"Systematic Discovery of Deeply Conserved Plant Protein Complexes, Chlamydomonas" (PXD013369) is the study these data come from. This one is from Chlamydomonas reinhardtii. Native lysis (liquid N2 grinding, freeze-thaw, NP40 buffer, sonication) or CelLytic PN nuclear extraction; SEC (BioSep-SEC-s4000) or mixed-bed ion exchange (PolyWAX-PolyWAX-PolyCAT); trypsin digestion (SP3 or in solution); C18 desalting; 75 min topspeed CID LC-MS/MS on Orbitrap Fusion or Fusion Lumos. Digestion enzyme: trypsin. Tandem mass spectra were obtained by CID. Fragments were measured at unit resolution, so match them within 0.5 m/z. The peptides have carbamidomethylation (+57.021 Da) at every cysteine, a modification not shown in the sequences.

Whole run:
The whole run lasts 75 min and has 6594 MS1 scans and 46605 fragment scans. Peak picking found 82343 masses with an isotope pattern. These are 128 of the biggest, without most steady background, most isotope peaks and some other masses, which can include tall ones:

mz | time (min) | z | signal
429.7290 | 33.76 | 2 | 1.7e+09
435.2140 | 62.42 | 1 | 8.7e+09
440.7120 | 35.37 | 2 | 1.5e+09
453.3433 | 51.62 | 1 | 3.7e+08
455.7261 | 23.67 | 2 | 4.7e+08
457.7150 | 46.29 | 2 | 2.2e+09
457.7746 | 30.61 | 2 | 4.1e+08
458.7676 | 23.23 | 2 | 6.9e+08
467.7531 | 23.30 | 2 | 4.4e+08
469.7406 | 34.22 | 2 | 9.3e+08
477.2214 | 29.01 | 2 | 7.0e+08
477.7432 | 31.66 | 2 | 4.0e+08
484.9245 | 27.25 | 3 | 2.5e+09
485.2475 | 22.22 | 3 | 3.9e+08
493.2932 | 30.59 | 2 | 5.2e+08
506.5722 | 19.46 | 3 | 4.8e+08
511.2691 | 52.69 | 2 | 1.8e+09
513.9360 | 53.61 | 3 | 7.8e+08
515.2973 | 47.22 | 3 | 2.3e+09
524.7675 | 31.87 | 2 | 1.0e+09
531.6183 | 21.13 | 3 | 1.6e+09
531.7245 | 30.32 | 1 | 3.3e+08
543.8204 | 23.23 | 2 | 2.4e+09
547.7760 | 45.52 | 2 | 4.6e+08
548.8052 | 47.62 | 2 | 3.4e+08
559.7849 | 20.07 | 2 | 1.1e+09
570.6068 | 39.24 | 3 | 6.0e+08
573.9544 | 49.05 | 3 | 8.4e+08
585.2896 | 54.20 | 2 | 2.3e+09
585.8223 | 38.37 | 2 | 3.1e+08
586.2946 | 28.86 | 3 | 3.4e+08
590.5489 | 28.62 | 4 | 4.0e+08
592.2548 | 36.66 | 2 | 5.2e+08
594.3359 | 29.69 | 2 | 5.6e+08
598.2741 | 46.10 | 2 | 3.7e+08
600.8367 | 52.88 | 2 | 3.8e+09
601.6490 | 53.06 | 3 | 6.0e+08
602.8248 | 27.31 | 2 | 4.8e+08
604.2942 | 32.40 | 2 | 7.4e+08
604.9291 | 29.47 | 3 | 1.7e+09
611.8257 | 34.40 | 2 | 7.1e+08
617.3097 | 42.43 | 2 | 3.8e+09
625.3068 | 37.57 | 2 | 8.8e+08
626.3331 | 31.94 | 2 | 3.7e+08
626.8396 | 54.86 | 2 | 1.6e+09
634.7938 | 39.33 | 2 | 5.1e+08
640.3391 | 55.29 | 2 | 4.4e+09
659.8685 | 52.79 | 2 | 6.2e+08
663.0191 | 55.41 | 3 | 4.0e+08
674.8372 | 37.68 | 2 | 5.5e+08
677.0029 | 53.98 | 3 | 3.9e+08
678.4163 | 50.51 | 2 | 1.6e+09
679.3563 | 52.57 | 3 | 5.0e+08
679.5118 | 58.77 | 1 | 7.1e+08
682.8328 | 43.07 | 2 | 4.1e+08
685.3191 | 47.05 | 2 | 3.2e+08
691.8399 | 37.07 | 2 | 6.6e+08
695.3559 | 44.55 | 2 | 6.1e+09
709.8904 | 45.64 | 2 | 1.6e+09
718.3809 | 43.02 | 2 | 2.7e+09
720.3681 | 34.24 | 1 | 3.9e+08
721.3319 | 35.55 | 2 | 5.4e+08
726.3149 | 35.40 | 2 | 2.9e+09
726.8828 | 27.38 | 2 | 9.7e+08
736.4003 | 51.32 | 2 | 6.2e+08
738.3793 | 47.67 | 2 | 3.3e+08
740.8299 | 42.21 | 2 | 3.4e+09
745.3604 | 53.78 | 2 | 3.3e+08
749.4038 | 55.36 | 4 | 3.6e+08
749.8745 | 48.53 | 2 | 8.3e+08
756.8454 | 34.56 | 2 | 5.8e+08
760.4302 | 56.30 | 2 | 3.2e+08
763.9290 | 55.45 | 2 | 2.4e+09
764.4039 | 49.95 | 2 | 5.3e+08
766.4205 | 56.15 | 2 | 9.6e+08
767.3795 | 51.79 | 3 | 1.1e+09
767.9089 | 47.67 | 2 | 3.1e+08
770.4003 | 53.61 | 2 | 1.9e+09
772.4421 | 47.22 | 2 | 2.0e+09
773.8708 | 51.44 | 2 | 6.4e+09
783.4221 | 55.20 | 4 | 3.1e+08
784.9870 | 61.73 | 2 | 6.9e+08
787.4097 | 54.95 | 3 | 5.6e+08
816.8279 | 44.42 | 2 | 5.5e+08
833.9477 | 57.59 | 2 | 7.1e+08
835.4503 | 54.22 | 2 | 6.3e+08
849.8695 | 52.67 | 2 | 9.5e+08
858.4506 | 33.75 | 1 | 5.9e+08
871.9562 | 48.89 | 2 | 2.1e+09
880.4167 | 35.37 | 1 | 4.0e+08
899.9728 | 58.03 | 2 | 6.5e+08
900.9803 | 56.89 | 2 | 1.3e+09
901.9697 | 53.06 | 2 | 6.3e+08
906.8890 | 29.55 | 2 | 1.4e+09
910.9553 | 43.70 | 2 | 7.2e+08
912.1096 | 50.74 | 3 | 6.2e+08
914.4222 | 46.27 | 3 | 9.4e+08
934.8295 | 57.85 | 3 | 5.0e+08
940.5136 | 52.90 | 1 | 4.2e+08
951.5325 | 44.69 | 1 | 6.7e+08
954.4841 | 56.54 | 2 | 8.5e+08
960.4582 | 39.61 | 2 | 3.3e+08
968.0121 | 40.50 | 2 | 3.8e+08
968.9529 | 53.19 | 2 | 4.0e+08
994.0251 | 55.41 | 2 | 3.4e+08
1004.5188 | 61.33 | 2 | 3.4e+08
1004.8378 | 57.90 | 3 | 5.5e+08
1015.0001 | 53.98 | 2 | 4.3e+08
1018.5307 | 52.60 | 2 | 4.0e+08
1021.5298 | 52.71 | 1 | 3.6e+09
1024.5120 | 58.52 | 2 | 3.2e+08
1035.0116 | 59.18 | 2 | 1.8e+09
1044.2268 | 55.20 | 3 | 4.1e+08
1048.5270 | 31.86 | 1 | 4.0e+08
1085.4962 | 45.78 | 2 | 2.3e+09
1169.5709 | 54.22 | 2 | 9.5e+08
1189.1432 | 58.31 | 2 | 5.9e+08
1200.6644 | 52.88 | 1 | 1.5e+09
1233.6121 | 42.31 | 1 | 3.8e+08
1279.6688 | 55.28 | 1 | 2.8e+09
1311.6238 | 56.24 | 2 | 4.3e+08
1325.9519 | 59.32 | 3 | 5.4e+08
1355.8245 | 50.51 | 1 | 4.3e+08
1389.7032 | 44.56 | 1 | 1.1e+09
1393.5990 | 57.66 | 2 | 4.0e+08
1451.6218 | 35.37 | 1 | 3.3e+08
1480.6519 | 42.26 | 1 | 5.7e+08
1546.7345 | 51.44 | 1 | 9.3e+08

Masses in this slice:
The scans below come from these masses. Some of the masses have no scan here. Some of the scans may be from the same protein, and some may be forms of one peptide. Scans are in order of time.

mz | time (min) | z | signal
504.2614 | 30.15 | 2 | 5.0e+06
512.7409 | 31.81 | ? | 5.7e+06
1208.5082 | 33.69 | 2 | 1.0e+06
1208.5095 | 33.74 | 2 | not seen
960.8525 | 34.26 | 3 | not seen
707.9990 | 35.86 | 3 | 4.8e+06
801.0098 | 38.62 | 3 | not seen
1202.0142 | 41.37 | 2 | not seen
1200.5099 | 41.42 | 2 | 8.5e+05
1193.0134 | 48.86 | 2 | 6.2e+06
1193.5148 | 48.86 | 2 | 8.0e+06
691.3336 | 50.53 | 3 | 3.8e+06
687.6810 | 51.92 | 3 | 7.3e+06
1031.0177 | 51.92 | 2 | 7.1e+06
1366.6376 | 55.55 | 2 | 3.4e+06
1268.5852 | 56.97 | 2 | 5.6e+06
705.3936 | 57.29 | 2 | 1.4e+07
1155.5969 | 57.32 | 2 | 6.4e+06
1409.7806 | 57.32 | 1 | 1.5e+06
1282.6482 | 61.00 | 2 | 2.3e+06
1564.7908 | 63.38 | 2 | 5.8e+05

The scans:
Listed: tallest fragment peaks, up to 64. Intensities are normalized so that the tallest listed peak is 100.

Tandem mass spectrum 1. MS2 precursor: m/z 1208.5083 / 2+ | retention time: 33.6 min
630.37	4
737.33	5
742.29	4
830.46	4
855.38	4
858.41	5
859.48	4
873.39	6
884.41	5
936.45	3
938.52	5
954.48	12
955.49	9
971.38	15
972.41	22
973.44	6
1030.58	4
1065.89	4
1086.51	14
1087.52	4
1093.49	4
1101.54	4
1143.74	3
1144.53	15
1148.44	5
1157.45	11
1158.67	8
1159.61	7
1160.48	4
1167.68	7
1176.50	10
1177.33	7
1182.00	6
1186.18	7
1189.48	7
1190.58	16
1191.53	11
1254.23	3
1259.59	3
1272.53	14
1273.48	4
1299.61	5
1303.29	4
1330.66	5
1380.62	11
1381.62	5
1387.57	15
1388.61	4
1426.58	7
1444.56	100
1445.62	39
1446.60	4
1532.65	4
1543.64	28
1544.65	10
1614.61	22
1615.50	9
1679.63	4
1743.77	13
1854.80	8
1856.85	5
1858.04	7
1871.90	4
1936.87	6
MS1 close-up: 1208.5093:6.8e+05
Likeliest peptide: LTAQMQEAVGDDADSM[Oxidation]QEAM[Oxidation]SR (99%)
Source protein: Uncharacterized protein (CHLRE_12g510000v5, A0A2K3D2N5)
Interpreted peaks: y13 1444.56 | y14 1543.64 | y15 1614.61 | b9 972.41 | y8 971.38 | b11 1144.53 | y12 1387.57 | y11 1272.53 | y9 1086.51 | y16 1743.77 | b9-H2O 954.48 | y10 1157.45 | y14 M+1 1544.65 | y15 M+1 1615.50 | y17-NH3 1854.80 | y13-H2O 1426.58 | b8 873.39 | b18 1936.87 | b9 M+1 973.44 | y7 884.41 | b13 1330.66 | y6 737.33 | y19++ 1065.89 | b16 1679.63 | y9 M+1 1087.52 | y20++ 1101.54 | y12 M+1 1388.61 | y11 M+1 1273.48 | y17 1871.90 | b8-H2O 855.38 | b15 1532.65 | y17++ 936.45 | b12 1259.59

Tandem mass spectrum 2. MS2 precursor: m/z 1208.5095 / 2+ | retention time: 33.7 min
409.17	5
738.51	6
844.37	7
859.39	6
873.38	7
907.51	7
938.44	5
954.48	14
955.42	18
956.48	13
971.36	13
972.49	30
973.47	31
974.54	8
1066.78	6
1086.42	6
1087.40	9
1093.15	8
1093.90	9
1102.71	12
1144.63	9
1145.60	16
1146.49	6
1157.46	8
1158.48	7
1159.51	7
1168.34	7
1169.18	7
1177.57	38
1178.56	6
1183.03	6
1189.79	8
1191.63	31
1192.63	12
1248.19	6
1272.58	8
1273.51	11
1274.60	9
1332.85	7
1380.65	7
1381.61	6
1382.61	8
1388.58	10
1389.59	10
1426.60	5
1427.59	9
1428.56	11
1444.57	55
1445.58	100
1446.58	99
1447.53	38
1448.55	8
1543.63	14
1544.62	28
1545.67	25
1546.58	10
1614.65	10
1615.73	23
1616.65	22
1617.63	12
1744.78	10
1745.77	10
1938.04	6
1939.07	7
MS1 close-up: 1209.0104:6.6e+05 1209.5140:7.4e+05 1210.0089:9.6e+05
The same precursor as scan 1 and at about the same time. Recurring here: scan 1's b11, y8, y9, y10, y11, y13, y14 and y15.
Likeliest peptide: LTAQMQEAVGDDADSM[Oxidation]QEAM[Oxidation]SR (90%)
Source protein: Uncharacterized protein (CHLRE_12g510000v5, A0A2K3D2N5)
Interpreted peaks: b14 1445.58 | b14 M+1 1446.58 | y13 1444.57 | b9 972.49 | b9-NH3 955.42 | b9-H2O 954.48 | y14 1543.63 | y8 971.36 | b9-NH3 M+1 956.48 | b14-NH3 1428.56 | y15 1614.65 | b14-H2O 1427.59 | b11 1144.63 | y10 1157.46 | y11 1272.58 | b8 873.38 | y10 M+1 1158.48 | y9 1086.42 | y3 409.17 | y13-H2O 1426.60

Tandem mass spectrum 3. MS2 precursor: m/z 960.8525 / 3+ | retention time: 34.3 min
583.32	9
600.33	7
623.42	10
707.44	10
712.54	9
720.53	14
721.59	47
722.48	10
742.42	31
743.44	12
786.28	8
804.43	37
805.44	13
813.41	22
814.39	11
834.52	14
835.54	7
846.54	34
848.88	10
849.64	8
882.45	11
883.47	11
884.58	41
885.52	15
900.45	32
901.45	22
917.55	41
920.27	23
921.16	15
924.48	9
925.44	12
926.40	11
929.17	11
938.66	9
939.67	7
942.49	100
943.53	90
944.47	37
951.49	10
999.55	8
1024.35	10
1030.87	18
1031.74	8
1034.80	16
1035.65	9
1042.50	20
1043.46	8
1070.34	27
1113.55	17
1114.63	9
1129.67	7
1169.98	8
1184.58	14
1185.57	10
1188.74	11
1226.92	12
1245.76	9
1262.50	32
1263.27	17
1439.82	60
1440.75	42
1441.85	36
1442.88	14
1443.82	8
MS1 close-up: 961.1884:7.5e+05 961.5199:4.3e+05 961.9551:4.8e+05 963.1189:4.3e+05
Likeliest peptide: RPAGNKPLPVSAGPVPSAAASAAAGAANAPNK (99%)
Source protein: RRM domain-containing protein (CHLRE_13g566700v5, A0A2K3CZB9)
Interpreted peaks: y17 1439.82 | b7 or b15++ 721.59 | y17 M+1 1440.75 | y10 or b19++ 884.58 | b29++ 1262.50 | y8 742.42 | b24++ 1070.34 | b20++ 920.27 | y9 813.41 | y12 1042.50 | y13 1113.55 | b23++ 1034.80 | y14 1184.58 | y17++ 720.53 | b8 834.52 | y8 M+1 743.44 | b28++ 1226.92 | y21++ 882.45 | y9 M+1 814.39 | b12 1188.74 | b13++ 623.42 | y14 M+1 1185.57 | b18++ 848.88 | y24++ 1024.35 | y13 M+1 1114.63 | b13 1245.76 | b27++ 1169.98 | y12 M+1 1043.46 | b8 M+1 835.54

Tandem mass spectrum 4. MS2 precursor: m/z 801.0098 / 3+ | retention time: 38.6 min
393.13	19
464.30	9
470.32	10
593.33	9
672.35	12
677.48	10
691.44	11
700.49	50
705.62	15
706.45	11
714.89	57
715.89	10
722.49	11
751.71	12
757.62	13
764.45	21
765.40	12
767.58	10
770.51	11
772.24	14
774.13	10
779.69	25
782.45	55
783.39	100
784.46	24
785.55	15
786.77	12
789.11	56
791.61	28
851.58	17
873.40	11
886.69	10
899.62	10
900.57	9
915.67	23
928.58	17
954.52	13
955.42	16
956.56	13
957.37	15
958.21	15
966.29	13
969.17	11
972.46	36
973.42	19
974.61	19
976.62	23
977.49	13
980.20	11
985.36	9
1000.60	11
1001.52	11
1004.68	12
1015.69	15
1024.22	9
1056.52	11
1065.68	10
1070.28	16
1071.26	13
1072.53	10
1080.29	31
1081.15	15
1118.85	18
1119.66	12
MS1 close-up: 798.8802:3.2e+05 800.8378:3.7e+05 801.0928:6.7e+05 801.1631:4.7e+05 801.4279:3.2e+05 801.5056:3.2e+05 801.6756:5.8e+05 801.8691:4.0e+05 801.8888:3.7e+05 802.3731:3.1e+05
Likeliest peptide: LTAQMQEAVGDDADSM[Oxidation]QEAMSR picked at isotope +1 (90%)
Source protein: Uncharacterized protein (CHLRE_12g510000v5, A0A2K3D2N5)
Interpreted peaks: y13++ 714.89 | b9 972.46 | y14++ 764.45 | y3 393.13 | b9 M+1 973.42 | y17++ 928.58 | y9 or b20++ 1070.28 | y8 955.42 | b19++ 1004.68 | b18++ 969.17 | b8 873.40 | y4 464.30 | y5 593.33

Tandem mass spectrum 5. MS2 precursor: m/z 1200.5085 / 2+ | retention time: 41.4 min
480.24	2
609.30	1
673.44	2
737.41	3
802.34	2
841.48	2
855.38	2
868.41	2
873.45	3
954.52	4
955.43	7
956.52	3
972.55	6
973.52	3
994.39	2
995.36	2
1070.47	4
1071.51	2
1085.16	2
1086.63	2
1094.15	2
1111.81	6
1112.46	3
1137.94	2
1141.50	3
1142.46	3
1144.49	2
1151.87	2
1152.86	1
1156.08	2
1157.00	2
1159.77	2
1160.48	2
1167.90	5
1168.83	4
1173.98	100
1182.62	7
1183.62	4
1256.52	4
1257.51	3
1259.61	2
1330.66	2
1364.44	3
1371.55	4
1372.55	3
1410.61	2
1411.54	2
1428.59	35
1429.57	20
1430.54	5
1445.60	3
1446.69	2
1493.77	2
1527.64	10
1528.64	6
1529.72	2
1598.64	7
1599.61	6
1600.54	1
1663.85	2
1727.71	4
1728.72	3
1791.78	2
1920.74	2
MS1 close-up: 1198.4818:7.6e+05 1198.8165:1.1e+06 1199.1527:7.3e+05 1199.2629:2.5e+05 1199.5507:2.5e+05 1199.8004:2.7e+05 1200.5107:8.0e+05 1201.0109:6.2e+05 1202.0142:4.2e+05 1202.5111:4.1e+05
Compared with scan 1, the neutral mass is about 16.00 Da lighter. Recurring here: scan 1's b8, b9, b11, b12, b13 and y6. Moved by the same mass: that scan's y7 to 868.41, y9 to 1070.47, y10 to 1141.50, y11 to 1256.52, y12 to 1371.55.
Likeliest peptide: LTAQMQEAVGDDADSMQEAM[Oxidation]SR (99%)
Source protein: Uncharacterized protein (CHLRE_12g510000v5, A0A2K3D2N5)
Interpreted peaks: y13 1428.59 | y13 M+1 1429.57 | y14 1527.64 | y15 1598.64 | b9 972.55 | y14 M+1 1528.64 | y15 M+1 1599.61 | y11 1256.52 | y16 1727.71 | y9 1070.47 | b9-H2O 954.52 | y12 1371.55 | y16 M+1 1728.72 | b9 M+1 973.52 | y10 1141.50 | y12 M+1 1372.55 | y11 M+1 1257.51 | y10 M+1 1142.46 | b8 873.45 | y6 737.41 | b14 1445.60 | b11 1144.49 | b13 1330.66 | y13-NH3 1411.54 | y9 M+1 1071.51 | b6 673.44 | y4 480.24 | y7 868.41 | b14 M+1 1446.69 | b17 1791.78 | b12 1259.61 | y5 609.30

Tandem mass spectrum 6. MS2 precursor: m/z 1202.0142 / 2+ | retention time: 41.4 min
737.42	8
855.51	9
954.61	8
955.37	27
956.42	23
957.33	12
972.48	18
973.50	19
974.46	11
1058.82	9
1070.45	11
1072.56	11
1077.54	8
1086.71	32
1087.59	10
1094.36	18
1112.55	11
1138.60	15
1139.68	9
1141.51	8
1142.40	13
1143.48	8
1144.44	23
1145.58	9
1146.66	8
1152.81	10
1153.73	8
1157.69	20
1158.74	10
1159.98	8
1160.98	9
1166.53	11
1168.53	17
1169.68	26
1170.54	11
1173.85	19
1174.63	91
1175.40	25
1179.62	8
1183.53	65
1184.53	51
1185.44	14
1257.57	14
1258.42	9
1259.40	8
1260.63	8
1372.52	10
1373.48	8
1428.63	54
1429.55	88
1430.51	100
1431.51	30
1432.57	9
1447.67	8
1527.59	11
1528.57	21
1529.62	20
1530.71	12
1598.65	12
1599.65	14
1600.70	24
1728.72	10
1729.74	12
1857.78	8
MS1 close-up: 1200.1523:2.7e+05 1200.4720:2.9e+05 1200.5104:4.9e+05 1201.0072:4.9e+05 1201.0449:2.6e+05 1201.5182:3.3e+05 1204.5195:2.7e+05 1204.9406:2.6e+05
Likeliest peptide: LTAQMQEAVGDDADSMQ[Deamidated]EAM[Oxidation]SR picked at isotope +2 (40%) or LTAQMQEAVGDDADSMQEAM[Oxidation]SR picked at isotope +3 (30%) or LTAQMQEAVGDDADSM[Oxidation]QEAMSR picked at isotope +3 (20%)
Source protein: Uncharacterized protein (CHLRE_12g510000v5, A0A2K3D2N5)
Interpreted peaks, taking the likeliest candidate: y13 1429.55 | b14-NH3 1428.63 | b9-NH3 955.37 | b11 or y21++ 1144.44 | y8 956.42 | y14 1528.57 | y14 M+1 1529.62 | b9 972.48 | y11 1257.57 | y15 1599.65 | y10 1142.40 | y8 M+1 957.33 | y16 M+1 1729.74 | y12 1372.52 | y16 1728.72 | y11 M+1 1258.42 | b8-H2O 855.51 | y12 M+1 1373.48 | y10 M+1 1143.48

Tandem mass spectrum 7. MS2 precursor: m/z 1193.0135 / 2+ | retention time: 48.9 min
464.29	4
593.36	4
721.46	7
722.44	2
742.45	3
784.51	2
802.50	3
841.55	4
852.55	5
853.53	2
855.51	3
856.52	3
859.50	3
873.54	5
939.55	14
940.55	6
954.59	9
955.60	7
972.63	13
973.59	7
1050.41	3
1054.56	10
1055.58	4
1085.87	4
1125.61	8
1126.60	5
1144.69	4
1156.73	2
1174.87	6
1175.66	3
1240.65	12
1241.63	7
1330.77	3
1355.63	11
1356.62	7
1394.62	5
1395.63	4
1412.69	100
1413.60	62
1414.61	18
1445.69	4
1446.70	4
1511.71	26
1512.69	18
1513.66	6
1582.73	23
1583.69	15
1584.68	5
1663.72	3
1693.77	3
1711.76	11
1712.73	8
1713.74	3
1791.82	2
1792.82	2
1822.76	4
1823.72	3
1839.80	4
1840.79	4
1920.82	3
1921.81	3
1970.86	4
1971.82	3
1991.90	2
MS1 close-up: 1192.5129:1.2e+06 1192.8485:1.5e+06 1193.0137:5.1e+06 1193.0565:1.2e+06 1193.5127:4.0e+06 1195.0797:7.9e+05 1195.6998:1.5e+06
Likeliest peptide: LTAQMQEAVGDDADSMQEAMSR picked at isotope +1 (99%)
Source protein: Uncharacterized protein (CHLRE_12g510000v5, A0A2K3D2N5)
Interpreted peaks: y13 1412.69 | y13 M+1 1413.60 | y14 1511.71 | y15 1582.73 | y14 M+1 1512.69 | y15 M+1 1583.69 | y8 939.55 | b9 972.63 | y11 1240.65 | y16 1711.76 | y12 1355.63 | y9 1054.56 | b9-H2O 954.59 | y10 1125.61 | y16 M+1 1712.73 | y12 M+1 1356.62 | y6 721.46 | b9 M+1 973.59 | y8 M+1 940.55 | y13-H2O 1394.62 | y7 852.55 | b8 873.54 | b14 1445.69 | y5 593.36 | y9 M+1 1055.58 | y17 1839.80 | y18 1970.86 | b11 1144.69 | b14 M+1 1446.70 | y4 464.29 | y17 M+1 1840.79 | y17-NH3 1822.76 | b8-H2O 855.51 | b7 802.50 | y17-NH3 M+1 1823.72 | b16 1663.72 | b18 1920.82 | b18 M+1 1921.81 | y16-H2O 1693.77 | b13 1330.77 | y18 M+1 1971.82 | b19 1991.90 | y6 M+1 722.44 | b7-H2O 784.51 | y7 M+1 853.53 | b17 1791.82 | b17 M+1 1792.82

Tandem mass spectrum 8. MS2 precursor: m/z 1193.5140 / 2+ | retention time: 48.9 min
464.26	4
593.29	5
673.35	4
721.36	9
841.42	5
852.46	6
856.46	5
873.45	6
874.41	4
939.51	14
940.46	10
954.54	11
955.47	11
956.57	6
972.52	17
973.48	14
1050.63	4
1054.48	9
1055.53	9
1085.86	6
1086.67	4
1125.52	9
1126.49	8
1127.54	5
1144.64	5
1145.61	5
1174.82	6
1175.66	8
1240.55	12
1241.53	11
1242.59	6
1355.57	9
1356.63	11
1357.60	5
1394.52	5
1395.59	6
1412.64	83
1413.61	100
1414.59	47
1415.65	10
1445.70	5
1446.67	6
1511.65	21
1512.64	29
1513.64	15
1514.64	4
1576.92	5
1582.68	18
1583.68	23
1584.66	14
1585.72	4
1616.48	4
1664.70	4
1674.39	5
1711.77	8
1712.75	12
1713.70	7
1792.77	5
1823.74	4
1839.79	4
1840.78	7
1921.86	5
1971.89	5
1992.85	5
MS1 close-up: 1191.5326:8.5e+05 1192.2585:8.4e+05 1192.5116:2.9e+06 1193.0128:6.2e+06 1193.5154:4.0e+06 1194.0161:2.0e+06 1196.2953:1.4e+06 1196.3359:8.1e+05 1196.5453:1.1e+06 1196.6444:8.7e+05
Likeliest peptide: LTAQMQEAVGDDADSMQEAMSR picked at isotope +2 (85%) or LTAQMQ[Deamidated]EAVGDDADSMQEAMSR picked at isotope +1 (10%)
Source protein: Uncharacterized protein (CHLRE_12g510000v5, A0A2K3D2N5)
Interpreted peaks, taking the likeliest candidate: y13 1412.64 | y14 1511.65 | y15 1582.68 | b9 972.52 | y8 939.51 | y11 1240.55 | b9-NH3 955.47 | b9-H2O 954.54 | y8 M+1 940.46 | y9 1054.48 | y12 1355.57 | y10 1125.52 | y6 721.36 | y16 1711.77 | b9-NH3 M+1 956.57 | b8 873.45 | y7 852.46 | y13-NH3 1395.59 | y5 593.29 | y13-H2O 1394.52 | b14 1445.70 | b8-NH3 856.46 | b11 1144.64 | y4 464.26 | b6 673.35 | b8 M+1 874.41 | y17 1839.79

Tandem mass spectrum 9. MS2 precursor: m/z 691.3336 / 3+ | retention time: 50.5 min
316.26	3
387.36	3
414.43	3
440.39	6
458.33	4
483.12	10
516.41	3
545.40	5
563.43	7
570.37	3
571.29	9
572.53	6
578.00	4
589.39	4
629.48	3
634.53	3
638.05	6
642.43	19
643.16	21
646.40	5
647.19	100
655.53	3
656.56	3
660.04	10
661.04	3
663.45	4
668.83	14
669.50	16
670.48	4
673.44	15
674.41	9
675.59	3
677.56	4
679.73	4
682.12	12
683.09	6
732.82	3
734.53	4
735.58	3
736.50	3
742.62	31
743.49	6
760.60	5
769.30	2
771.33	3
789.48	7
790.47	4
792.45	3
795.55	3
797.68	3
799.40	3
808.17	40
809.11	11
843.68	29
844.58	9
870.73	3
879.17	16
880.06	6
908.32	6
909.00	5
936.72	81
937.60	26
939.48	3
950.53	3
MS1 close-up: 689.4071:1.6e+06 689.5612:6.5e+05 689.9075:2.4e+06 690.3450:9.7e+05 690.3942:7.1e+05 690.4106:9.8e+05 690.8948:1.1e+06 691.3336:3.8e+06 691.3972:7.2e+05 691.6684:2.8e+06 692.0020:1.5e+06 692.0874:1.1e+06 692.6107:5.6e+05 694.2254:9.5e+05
Likeliest peptide: SLDAAMLSGFDNYDQIRR (90%)
Source protein: PDZ domain-containing protein (CHLRE_01g031100v5, A0A2K3E6S5)
Interpreted peaks: y16++ 936.72 | y13++ 808.17 | y12++ 742.62 | y14++ 843.68 | y10++ 642.43 | y15++ 879.17 | y5-H2O 669.50 | y7++ 483.12 | b6-H2O 571.29 | b8 789.48 | y5-H2O M+1 670.48 | b5 458.33 | b6 589.39 | b8 M+1 790.47 | b3 316.26

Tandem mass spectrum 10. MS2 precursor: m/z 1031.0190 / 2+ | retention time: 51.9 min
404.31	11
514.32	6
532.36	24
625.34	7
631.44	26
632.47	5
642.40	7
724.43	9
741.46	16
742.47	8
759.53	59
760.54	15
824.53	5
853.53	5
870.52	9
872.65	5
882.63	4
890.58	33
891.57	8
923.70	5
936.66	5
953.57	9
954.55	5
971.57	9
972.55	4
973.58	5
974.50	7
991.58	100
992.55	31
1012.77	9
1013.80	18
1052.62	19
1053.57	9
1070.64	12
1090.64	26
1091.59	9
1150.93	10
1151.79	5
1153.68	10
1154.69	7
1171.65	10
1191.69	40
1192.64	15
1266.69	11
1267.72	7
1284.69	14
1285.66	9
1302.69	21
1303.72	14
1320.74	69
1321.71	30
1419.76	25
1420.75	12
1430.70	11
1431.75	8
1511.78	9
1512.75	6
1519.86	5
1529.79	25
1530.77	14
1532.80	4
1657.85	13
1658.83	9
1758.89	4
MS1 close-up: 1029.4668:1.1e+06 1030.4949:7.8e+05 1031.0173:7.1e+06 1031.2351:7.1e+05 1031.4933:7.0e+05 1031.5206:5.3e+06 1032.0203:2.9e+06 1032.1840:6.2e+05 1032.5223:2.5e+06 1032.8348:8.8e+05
Likeliest peptide: AVENDLVETVTMQVQTQR (99%)
Source protein: Uncharacterized protein (CHLRE_12g510000v5, A0A2K3D2N5)
Interpreted peaks: y8 991.58 | y11 1320.74 | y6 759.53 | y10 1191.69 | y7 890.58 | y8 M+1 992.55 | y11 M+1 1321.71 | y9 1090.64 | y5 631.44 | y12 1419.76 | b14 1529.79 | y4 532.36 | b12 1302.69 | b10-H2O 1052.62 | b7 741.46 | y6 M+1 760.54 | y10 M+1 1192.64 | b14 M+1 1530.77 | b12-H2O 1284.69 | b15 1657.85 | y12 M+1 1420.75 | b10 1070.64 | b13 1430.70 | y3 404.31 | b11-H2O 1153.68 | b11 1171.65 | y9 M+1 1091.59 | b15 M+1 1658.83 | b9 971.57 | b9-H2O 953.57 | b8 870.52 | b7-NH3 724.43 | b14-H2O 1511.78 | b13 M+1 1431.75 | y7 M+1 891.57 | b6 642.40 | b6-NH3 625.34 | y8-NH3 974.50 | y4-H2O 514.32 | y8-H2O 973.58 | b8-NH3 853.53 | y5 M+1 632.47 | y14++ 824.53 | y13 1532.80 | b16 1758.89 | b9 M+1 972.55

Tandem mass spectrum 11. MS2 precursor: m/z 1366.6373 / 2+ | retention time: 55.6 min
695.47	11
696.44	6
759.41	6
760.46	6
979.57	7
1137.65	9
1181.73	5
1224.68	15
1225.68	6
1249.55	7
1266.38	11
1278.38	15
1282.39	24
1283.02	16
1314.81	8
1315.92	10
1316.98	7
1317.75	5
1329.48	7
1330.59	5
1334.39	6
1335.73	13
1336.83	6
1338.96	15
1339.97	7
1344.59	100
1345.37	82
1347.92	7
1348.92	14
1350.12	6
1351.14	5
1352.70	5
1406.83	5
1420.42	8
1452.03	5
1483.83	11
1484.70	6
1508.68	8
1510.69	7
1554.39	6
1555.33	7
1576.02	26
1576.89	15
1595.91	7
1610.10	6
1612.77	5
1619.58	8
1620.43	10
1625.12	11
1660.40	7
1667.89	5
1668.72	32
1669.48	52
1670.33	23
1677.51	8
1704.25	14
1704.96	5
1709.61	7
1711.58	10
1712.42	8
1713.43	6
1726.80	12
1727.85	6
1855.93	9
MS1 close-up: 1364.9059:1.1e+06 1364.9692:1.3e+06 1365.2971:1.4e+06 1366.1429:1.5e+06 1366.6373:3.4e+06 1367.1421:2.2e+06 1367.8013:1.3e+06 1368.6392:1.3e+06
Likeliest peptide: PGIAFVEYENEMQSGTAMQGLQGFK (90%)
Source protein: RRM domain-containing protein (CHLRE_13g566700v5, A0A2K3CZB9)
Interpreted peaks: y12 1224.68 | y13-NH3 1335.73 | y16 1726.80 | y14 1483.83 | y17 1855.93 | y11 1137.65 | b13 1508.68 | y9 979.57 | b11 1249.55 | y16 M+1 1727.85 | y12 M+1 1225.68 | y14 M+1 1484.70 | y7-H2O 759.41 | y13-NH3 M+1 1336.83 | y15 1612.77

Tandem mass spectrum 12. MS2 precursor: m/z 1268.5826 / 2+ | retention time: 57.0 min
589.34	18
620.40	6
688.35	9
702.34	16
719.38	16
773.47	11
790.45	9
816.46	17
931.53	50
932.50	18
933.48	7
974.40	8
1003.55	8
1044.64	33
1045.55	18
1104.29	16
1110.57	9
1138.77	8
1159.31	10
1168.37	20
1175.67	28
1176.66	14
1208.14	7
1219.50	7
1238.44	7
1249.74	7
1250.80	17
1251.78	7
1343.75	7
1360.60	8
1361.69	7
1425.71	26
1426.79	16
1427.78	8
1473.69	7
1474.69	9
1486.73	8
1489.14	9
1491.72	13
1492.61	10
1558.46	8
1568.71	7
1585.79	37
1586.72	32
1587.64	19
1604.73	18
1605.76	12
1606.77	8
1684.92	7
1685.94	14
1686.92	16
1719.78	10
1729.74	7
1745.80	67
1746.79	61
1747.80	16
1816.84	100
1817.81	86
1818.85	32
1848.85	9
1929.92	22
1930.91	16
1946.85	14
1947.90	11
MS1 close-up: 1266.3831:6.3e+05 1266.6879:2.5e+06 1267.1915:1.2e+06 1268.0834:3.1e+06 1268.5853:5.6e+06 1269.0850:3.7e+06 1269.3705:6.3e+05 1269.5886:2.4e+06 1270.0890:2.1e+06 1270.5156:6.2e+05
Likeliest peptide: VTQYNIACCYSMLDQVEEAIK picked at isotope +1 (99%)
Source protein: PDZ domain-containing protein (CHLRE_01g031100v5, A0A2K3E6S5)
Interpreted peaks: y15 1816.84 | y15 M+1 1817.81 | y14 1745.80 | y14 M+1 1746.79 | y8 931.53 | y13 1585.79 | y9 1044.64 | y13 M+1 1586.72 | y10 1175.67 | y12 1425.71 | y16 1929.92 | y19++ 1168.37 | b13 1604.73 | y5 or b5-NH3 589.34 | y9 M+1 1045.55 | y7 816.46 | b6 719.38 | y16 M+1 1930.91 | y18++ 1104.29 | y12 M+1 1426.79 | b6-NH3 702.34 | b16 1946.85 | y10 M+1 1176.66 | b12 1491.72 | b13 M+1 1605.76 | b16 M+1 1947.90 | b7-NH3 773.47 | y19-H2O++ 1159.31 | b12 M+1 1492.61 | b14 1719.78 | b7 790.45 | b9 1110.57 | y6 688.35 | b12-NH3 1474.69 | b11 1360.60 | b12-H2O 1473.69 | b11 M+1 1361.69 | y13-NH3 1568.71

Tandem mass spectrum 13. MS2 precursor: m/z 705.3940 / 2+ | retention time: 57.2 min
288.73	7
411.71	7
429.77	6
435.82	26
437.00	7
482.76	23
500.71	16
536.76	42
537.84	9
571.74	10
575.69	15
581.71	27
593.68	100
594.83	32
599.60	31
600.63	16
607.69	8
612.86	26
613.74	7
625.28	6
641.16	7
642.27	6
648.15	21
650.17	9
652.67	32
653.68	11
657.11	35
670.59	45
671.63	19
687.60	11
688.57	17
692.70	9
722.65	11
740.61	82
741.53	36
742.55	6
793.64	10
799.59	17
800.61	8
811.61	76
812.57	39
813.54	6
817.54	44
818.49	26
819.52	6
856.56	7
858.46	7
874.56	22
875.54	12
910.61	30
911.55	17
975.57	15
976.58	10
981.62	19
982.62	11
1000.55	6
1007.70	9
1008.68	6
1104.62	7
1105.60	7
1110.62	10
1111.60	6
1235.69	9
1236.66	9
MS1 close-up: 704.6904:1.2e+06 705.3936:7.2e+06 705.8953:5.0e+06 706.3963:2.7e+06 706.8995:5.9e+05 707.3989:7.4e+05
Likeliest peptide: SVLEAVAFGTFLR (99%)
Source protein: Uncharacterized protein (CHLRE_12g510000v5, A0A2K3D2N5)
Interpreted peaks: y5 593.68 | y6 740.61 | y7 811.61 | b7 670.59 | b8 817.54 | y4 536.76 | y7 M+1 812.57 | y6 M+1 741.53 | y5 M+1 594.83 | b6 599.60 | y8 910.61 | b8 M+1 818.49 | b9 874.56 | b7 M+1 671.63 | y9 981.62 | y8 M+1 911.55 | b8-H2O 799.59 | b6 M+1 600.63 | b10 975.57 | b9 M+1 875.54 | y6-H2O 722.65 | y9 M+1 982.62 | y10 1110.62 | y7-H2O 793.64 | b10 M+1 976.58 | b12 1235.69 | y4 M+1 537.84 | b8-H2O M+1 800.61 | b9-H2O 856.56 | b11-H2O 1104.62 | y10 M+1 1111.60

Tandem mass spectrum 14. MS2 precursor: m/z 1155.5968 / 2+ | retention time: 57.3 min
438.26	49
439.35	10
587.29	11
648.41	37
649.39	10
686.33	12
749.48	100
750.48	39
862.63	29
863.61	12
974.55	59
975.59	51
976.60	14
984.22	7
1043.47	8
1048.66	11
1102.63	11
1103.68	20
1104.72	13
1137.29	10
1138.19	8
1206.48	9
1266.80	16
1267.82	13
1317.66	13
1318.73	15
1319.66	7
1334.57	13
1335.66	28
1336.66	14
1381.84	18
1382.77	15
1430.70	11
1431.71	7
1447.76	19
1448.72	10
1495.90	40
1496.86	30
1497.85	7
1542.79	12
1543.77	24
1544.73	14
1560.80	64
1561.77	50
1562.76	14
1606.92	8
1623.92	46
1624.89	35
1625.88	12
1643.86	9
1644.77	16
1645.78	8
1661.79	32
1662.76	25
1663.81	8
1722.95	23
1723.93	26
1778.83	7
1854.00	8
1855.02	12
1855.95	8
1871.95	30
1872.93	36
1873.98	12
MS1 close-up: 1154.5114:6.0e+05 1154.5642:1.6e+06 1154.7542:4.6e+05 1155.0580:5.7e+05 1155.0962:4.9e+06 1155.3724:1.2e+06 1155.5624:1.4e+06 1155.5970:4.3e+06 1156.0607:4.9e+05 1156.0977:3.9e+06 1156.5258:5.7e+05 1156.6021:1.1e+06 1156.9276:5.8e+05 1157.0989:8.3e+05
Likeliest peptide: DVEGWVQNDYQLLTPLPPPK picked at isotope +1 (98%)
Source protein: Uncharacterized protein (CHLRE_12g510000v5, A0A2K3D2N5)
Interpreted peaks: y7 749.48 | b13 1560.80 | y17-H2O++ 974.55 | b13 M+1 1561.77 | y4 438.26 | y14 1623.92 | y13 1495.90 | y7 M+1 750.48 | y6 648.41 | b16 M+1 1872.93 | y14 M+1 1624.89 | b14 1661.79 | y13 M+1 1496.86 | b16 1871.95 | y8 862.63 | y15 M+1 1723.93 | b14 M+1 1662.76 | b13-NH3 1543.77 | y15 1722.95 | y10 1103.68 | b12 1447.76 | y12 1381.84 | y11 1266.80 | b14-NH3 1644.77 | y12 M+1 1382.77 | b13-NH3 M+1 1544.73 | y11 M+1 1267.82 | b11 1334.57 | y10 M+1 1104.72 | b11-NH3 1317.66 | y8 M+1 863.61 | b13-H2O 1542.79 | b6 686.33 | b5 587.29 | b12-NH3 1430.70 | y4 M+1 439.35 | y6 M+1 649.39 | b12 M+1 1448.72 | b14-H2O 1643.86 | b10 1206.48 | y14-NH3 1606.92 | b14-NH3 M+1 1645.78 | b16-H2O 1854.00 | b9 1043.47 | b12-NH3 M+1 1431.71

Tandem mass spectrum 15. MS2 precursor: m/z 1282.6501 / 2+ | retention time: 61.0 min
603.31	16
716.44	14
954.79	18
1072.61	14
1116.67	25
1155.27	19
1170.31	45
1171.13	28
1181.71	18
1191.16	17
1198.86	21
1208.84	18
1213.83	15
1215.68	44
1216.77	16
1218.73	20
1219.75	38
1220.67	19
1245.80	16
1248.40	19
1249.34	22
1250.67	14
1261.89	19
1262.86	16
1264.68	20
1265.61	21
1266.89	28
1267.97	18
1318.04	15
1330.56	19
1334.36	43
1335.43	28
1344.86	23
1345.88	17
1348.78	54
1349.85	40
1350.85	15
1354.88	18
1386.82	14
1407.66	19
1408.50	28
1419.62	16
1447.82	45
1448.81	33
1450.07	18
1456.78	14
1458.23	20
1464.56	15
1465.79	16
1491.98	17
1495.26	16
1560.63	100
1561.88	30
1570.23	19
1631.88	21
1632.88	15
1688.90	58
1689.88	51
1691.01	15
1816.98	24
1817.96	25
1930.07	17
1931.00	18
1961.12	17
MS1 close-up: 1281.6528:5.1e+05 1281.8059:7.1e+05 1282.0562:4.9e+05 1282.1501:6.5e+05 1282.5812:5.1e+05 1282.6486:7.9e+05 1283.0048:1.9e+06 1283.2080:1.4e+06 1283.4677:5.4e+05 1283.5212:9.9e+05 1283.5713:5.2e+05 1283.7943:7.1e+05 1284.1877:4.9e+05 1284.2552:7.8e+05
Likeliest peptide: FKENDIQGALVEFENIIAMEPR picked at isotope +1 (99%)
Source protein: PDZ domain-containing protein (CHLRE_01g031100v5, A0A2K3E6S5)
Interpreted peaks: y15 1688.90 | y11 1348.78 | y15 M+1 1689.88 | y12 1447.82 | b11 1215.68 | y11 M+1 1349.85 | y10 1219.75 | y12 M+1 1448.81 | y16 M+1 1817.96 | b10 1116.67 | y16 1816.98 | b12 1344.86 | y14 1631.88 | y10 M+1 1220.67 | y17 M+1 1931.00 | y21++ 1208.84 | b12 M+1 1345.88 | y17 1930.07 | b17 1961.12 | b11 M+1 1216.77 | y5 603.31 | y14 M+1 1632.88 | y6 716.44 | y9 1072.61

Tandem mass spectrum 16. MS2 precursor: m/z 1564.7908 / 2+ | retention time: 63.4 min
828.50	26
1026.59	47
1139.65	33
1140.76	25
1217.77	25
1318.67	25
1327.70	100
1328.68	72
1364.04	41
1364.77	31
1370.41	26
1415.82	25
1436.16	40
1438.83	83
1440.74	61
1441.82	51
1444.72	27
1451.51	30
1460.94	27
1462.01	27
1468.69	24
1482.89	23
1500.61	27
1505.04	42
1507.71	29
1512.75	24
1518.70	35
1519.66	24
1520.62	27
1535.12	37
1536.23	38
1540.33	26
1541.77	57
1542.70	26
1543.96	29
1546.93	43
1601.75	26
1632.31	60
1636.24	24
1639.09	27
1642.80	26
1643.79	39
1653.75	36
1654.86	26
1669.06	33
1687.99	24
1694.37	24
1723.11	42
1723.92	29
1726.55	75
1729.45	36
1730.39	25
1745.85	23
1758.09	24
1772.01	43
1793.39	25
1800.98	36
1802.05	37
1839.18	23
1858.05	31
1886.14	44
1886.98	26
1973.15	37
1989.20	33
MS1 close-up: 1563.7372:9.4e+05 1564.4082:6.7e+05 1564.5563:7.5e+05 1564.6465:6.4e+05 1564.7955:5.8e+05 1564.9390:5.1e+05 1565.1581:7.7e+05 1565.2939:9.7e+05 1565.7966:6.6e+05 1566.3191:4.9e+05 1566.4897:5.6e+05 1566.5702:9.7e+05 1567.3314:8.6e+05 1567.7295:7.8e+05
Likeliest peptide: ILFVQNLPETSNEAMLGMLFQQFPGFR picked at isotope +1 (90%)
Source protein: RRM domain-containing protein (CHLRE_13g566700v5, A0A2K3CZB9)
Interpreted peaks: y11 1327.70 | y11 M+1 1328.68 | y12 1440.74 | y12 M+1 1441.82 | y8 1026.59 | y16 1886.14 | y15 1772.01 | b16 M+1 1802.05 | y17 1973.15 | b16 1800.98 | y9 1139.65 | b18 1989.20 | b17 1858.05 | y25++ 1451.51 | y26++ 1507.71 | y14 1642.80 | b7 828.50 | y16 M+1 1886.98 | y9 M+1 1140.76 | b13-NH3 1468.69 | b15 1687.99

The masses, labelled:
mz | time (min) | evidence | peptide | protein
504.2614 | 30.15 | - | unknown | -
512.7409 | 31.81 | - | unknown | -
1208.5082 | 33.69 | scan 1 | LTAQMQEAVGDDADSM[Oxidation]QEAM[Oxidation]SR | Uncharacterized protein (A0A2K3D2N5)
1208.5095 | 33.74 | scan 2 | LTAQMQEAVGDDADSM[Oxidation]QEAM[Oxidation]SR | Uncharacterized protein (A0A2K3D2N5)
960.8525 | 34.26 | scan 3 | RPAGNKPLPVSAGPVPSAAASAAAGAANAPNK | RRM domain-containing protein (A0A2K3CZB9)
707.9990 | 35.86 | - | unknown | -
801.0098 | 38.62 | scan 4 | LTAQMQEAVGDDADSM[Oxidation]QEAMSR picked at isotope +1 | Uncharacterized protein (A0A2K3D2N5)
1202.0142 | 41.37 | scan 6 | LTAQMQEAVGDDADSMQ[Deamidated]EAM[Oxidation]SR picked at isotope +2 (modification uncertain) | Uncharacterized protein (A0A2K3D2N5)
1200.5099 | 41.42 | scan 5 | LTAQMQEAVGDDADSMQEAM[Oxidation]SR | Uncharacterized protein (A0A2K3D2N5)
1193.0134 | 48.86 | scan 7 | LTAQMQEAVGDDADSMQEAMSR picked at isotope +1 | Uncharacterized protein (A0A2K3D2N5)
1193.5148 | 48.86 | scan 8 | LTAQMQEAVGDDADSMQEAMSR picked at isotope +2 | Uncharacterized protein (A0A2K3D2N5)
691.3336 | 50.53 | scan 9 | SLDAAMLSGFDNYDQIRR | PDZ domain-containing protein (A0A2K3E6S5)
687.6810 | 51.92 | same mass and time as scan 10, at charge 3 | AVENDLVETVTMQVQTQR | Uncharacterized protein (A0A2K3D2N5)
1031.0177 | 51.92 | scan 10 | AVENDLVETVTMQVQTQR | Uncharacterized protein (A0A2K3D2N5)
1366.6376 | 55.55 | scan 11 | PGIAFVEYENEMQSGTAMQGLQGFK | RRM domain-containing protein (A0A2K3CZB9)
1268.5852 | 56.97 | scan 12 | VTQYNIACCYSMLDQVEEAIK picked at isotope +1 | PDZ domain-containing protein (A0A2K3E6S5)
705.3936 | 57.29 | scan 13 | SVLEAVAFGTFLR | Uncharacterized protein (A0A2K3D2N5)
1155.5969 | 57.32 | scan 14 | DVEGWVQNDYQLLTPLPPPK picked at isotope +1 | Uncharacterized protein (A0A2K3D2N5)
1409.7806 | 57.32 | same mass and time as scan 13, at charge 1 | SVLEAVAFGTFLR | Uncharacterized protein (A0A2K3D2N5)
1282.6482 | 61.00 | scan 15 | FKENDIQGALVEFENIIAMEPR picked at isotope +1 | PDZ domain-containing protein (A0A2K3E6S5)
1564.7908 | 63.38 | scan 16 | ILFVQNLPETSNEAMLGMLFQQFPGFR picked at isotope +1 | RRM domain-containing protein (A0A2K3CZB9)

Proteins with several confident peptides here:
- Scans 1, 2, 4, 5, 6, 7, 8, 10, 13 and 14: 4 peptides of Uncharacterized protein (CHLRE_12g510000v5, A0A2K3D2N5). These scans cover residues 381-402, 406-423 and 425-457 of its 466 residues.
- Scans 3, 11 and 16: 3 peptides of RRM domain-containing protein (CHLRE_13g566700v5, A0A2K3CZB9). These scans cover residues 119-177 and 186-210 of its 224 residues.
- Scans 9, 12 and 15: 3 peptides of PDZ domain-containing protein (CHLRE_01g031100v5, A0A2K3E6S5). These scans cover residues 214-235 and 251-289 of its 334 residues.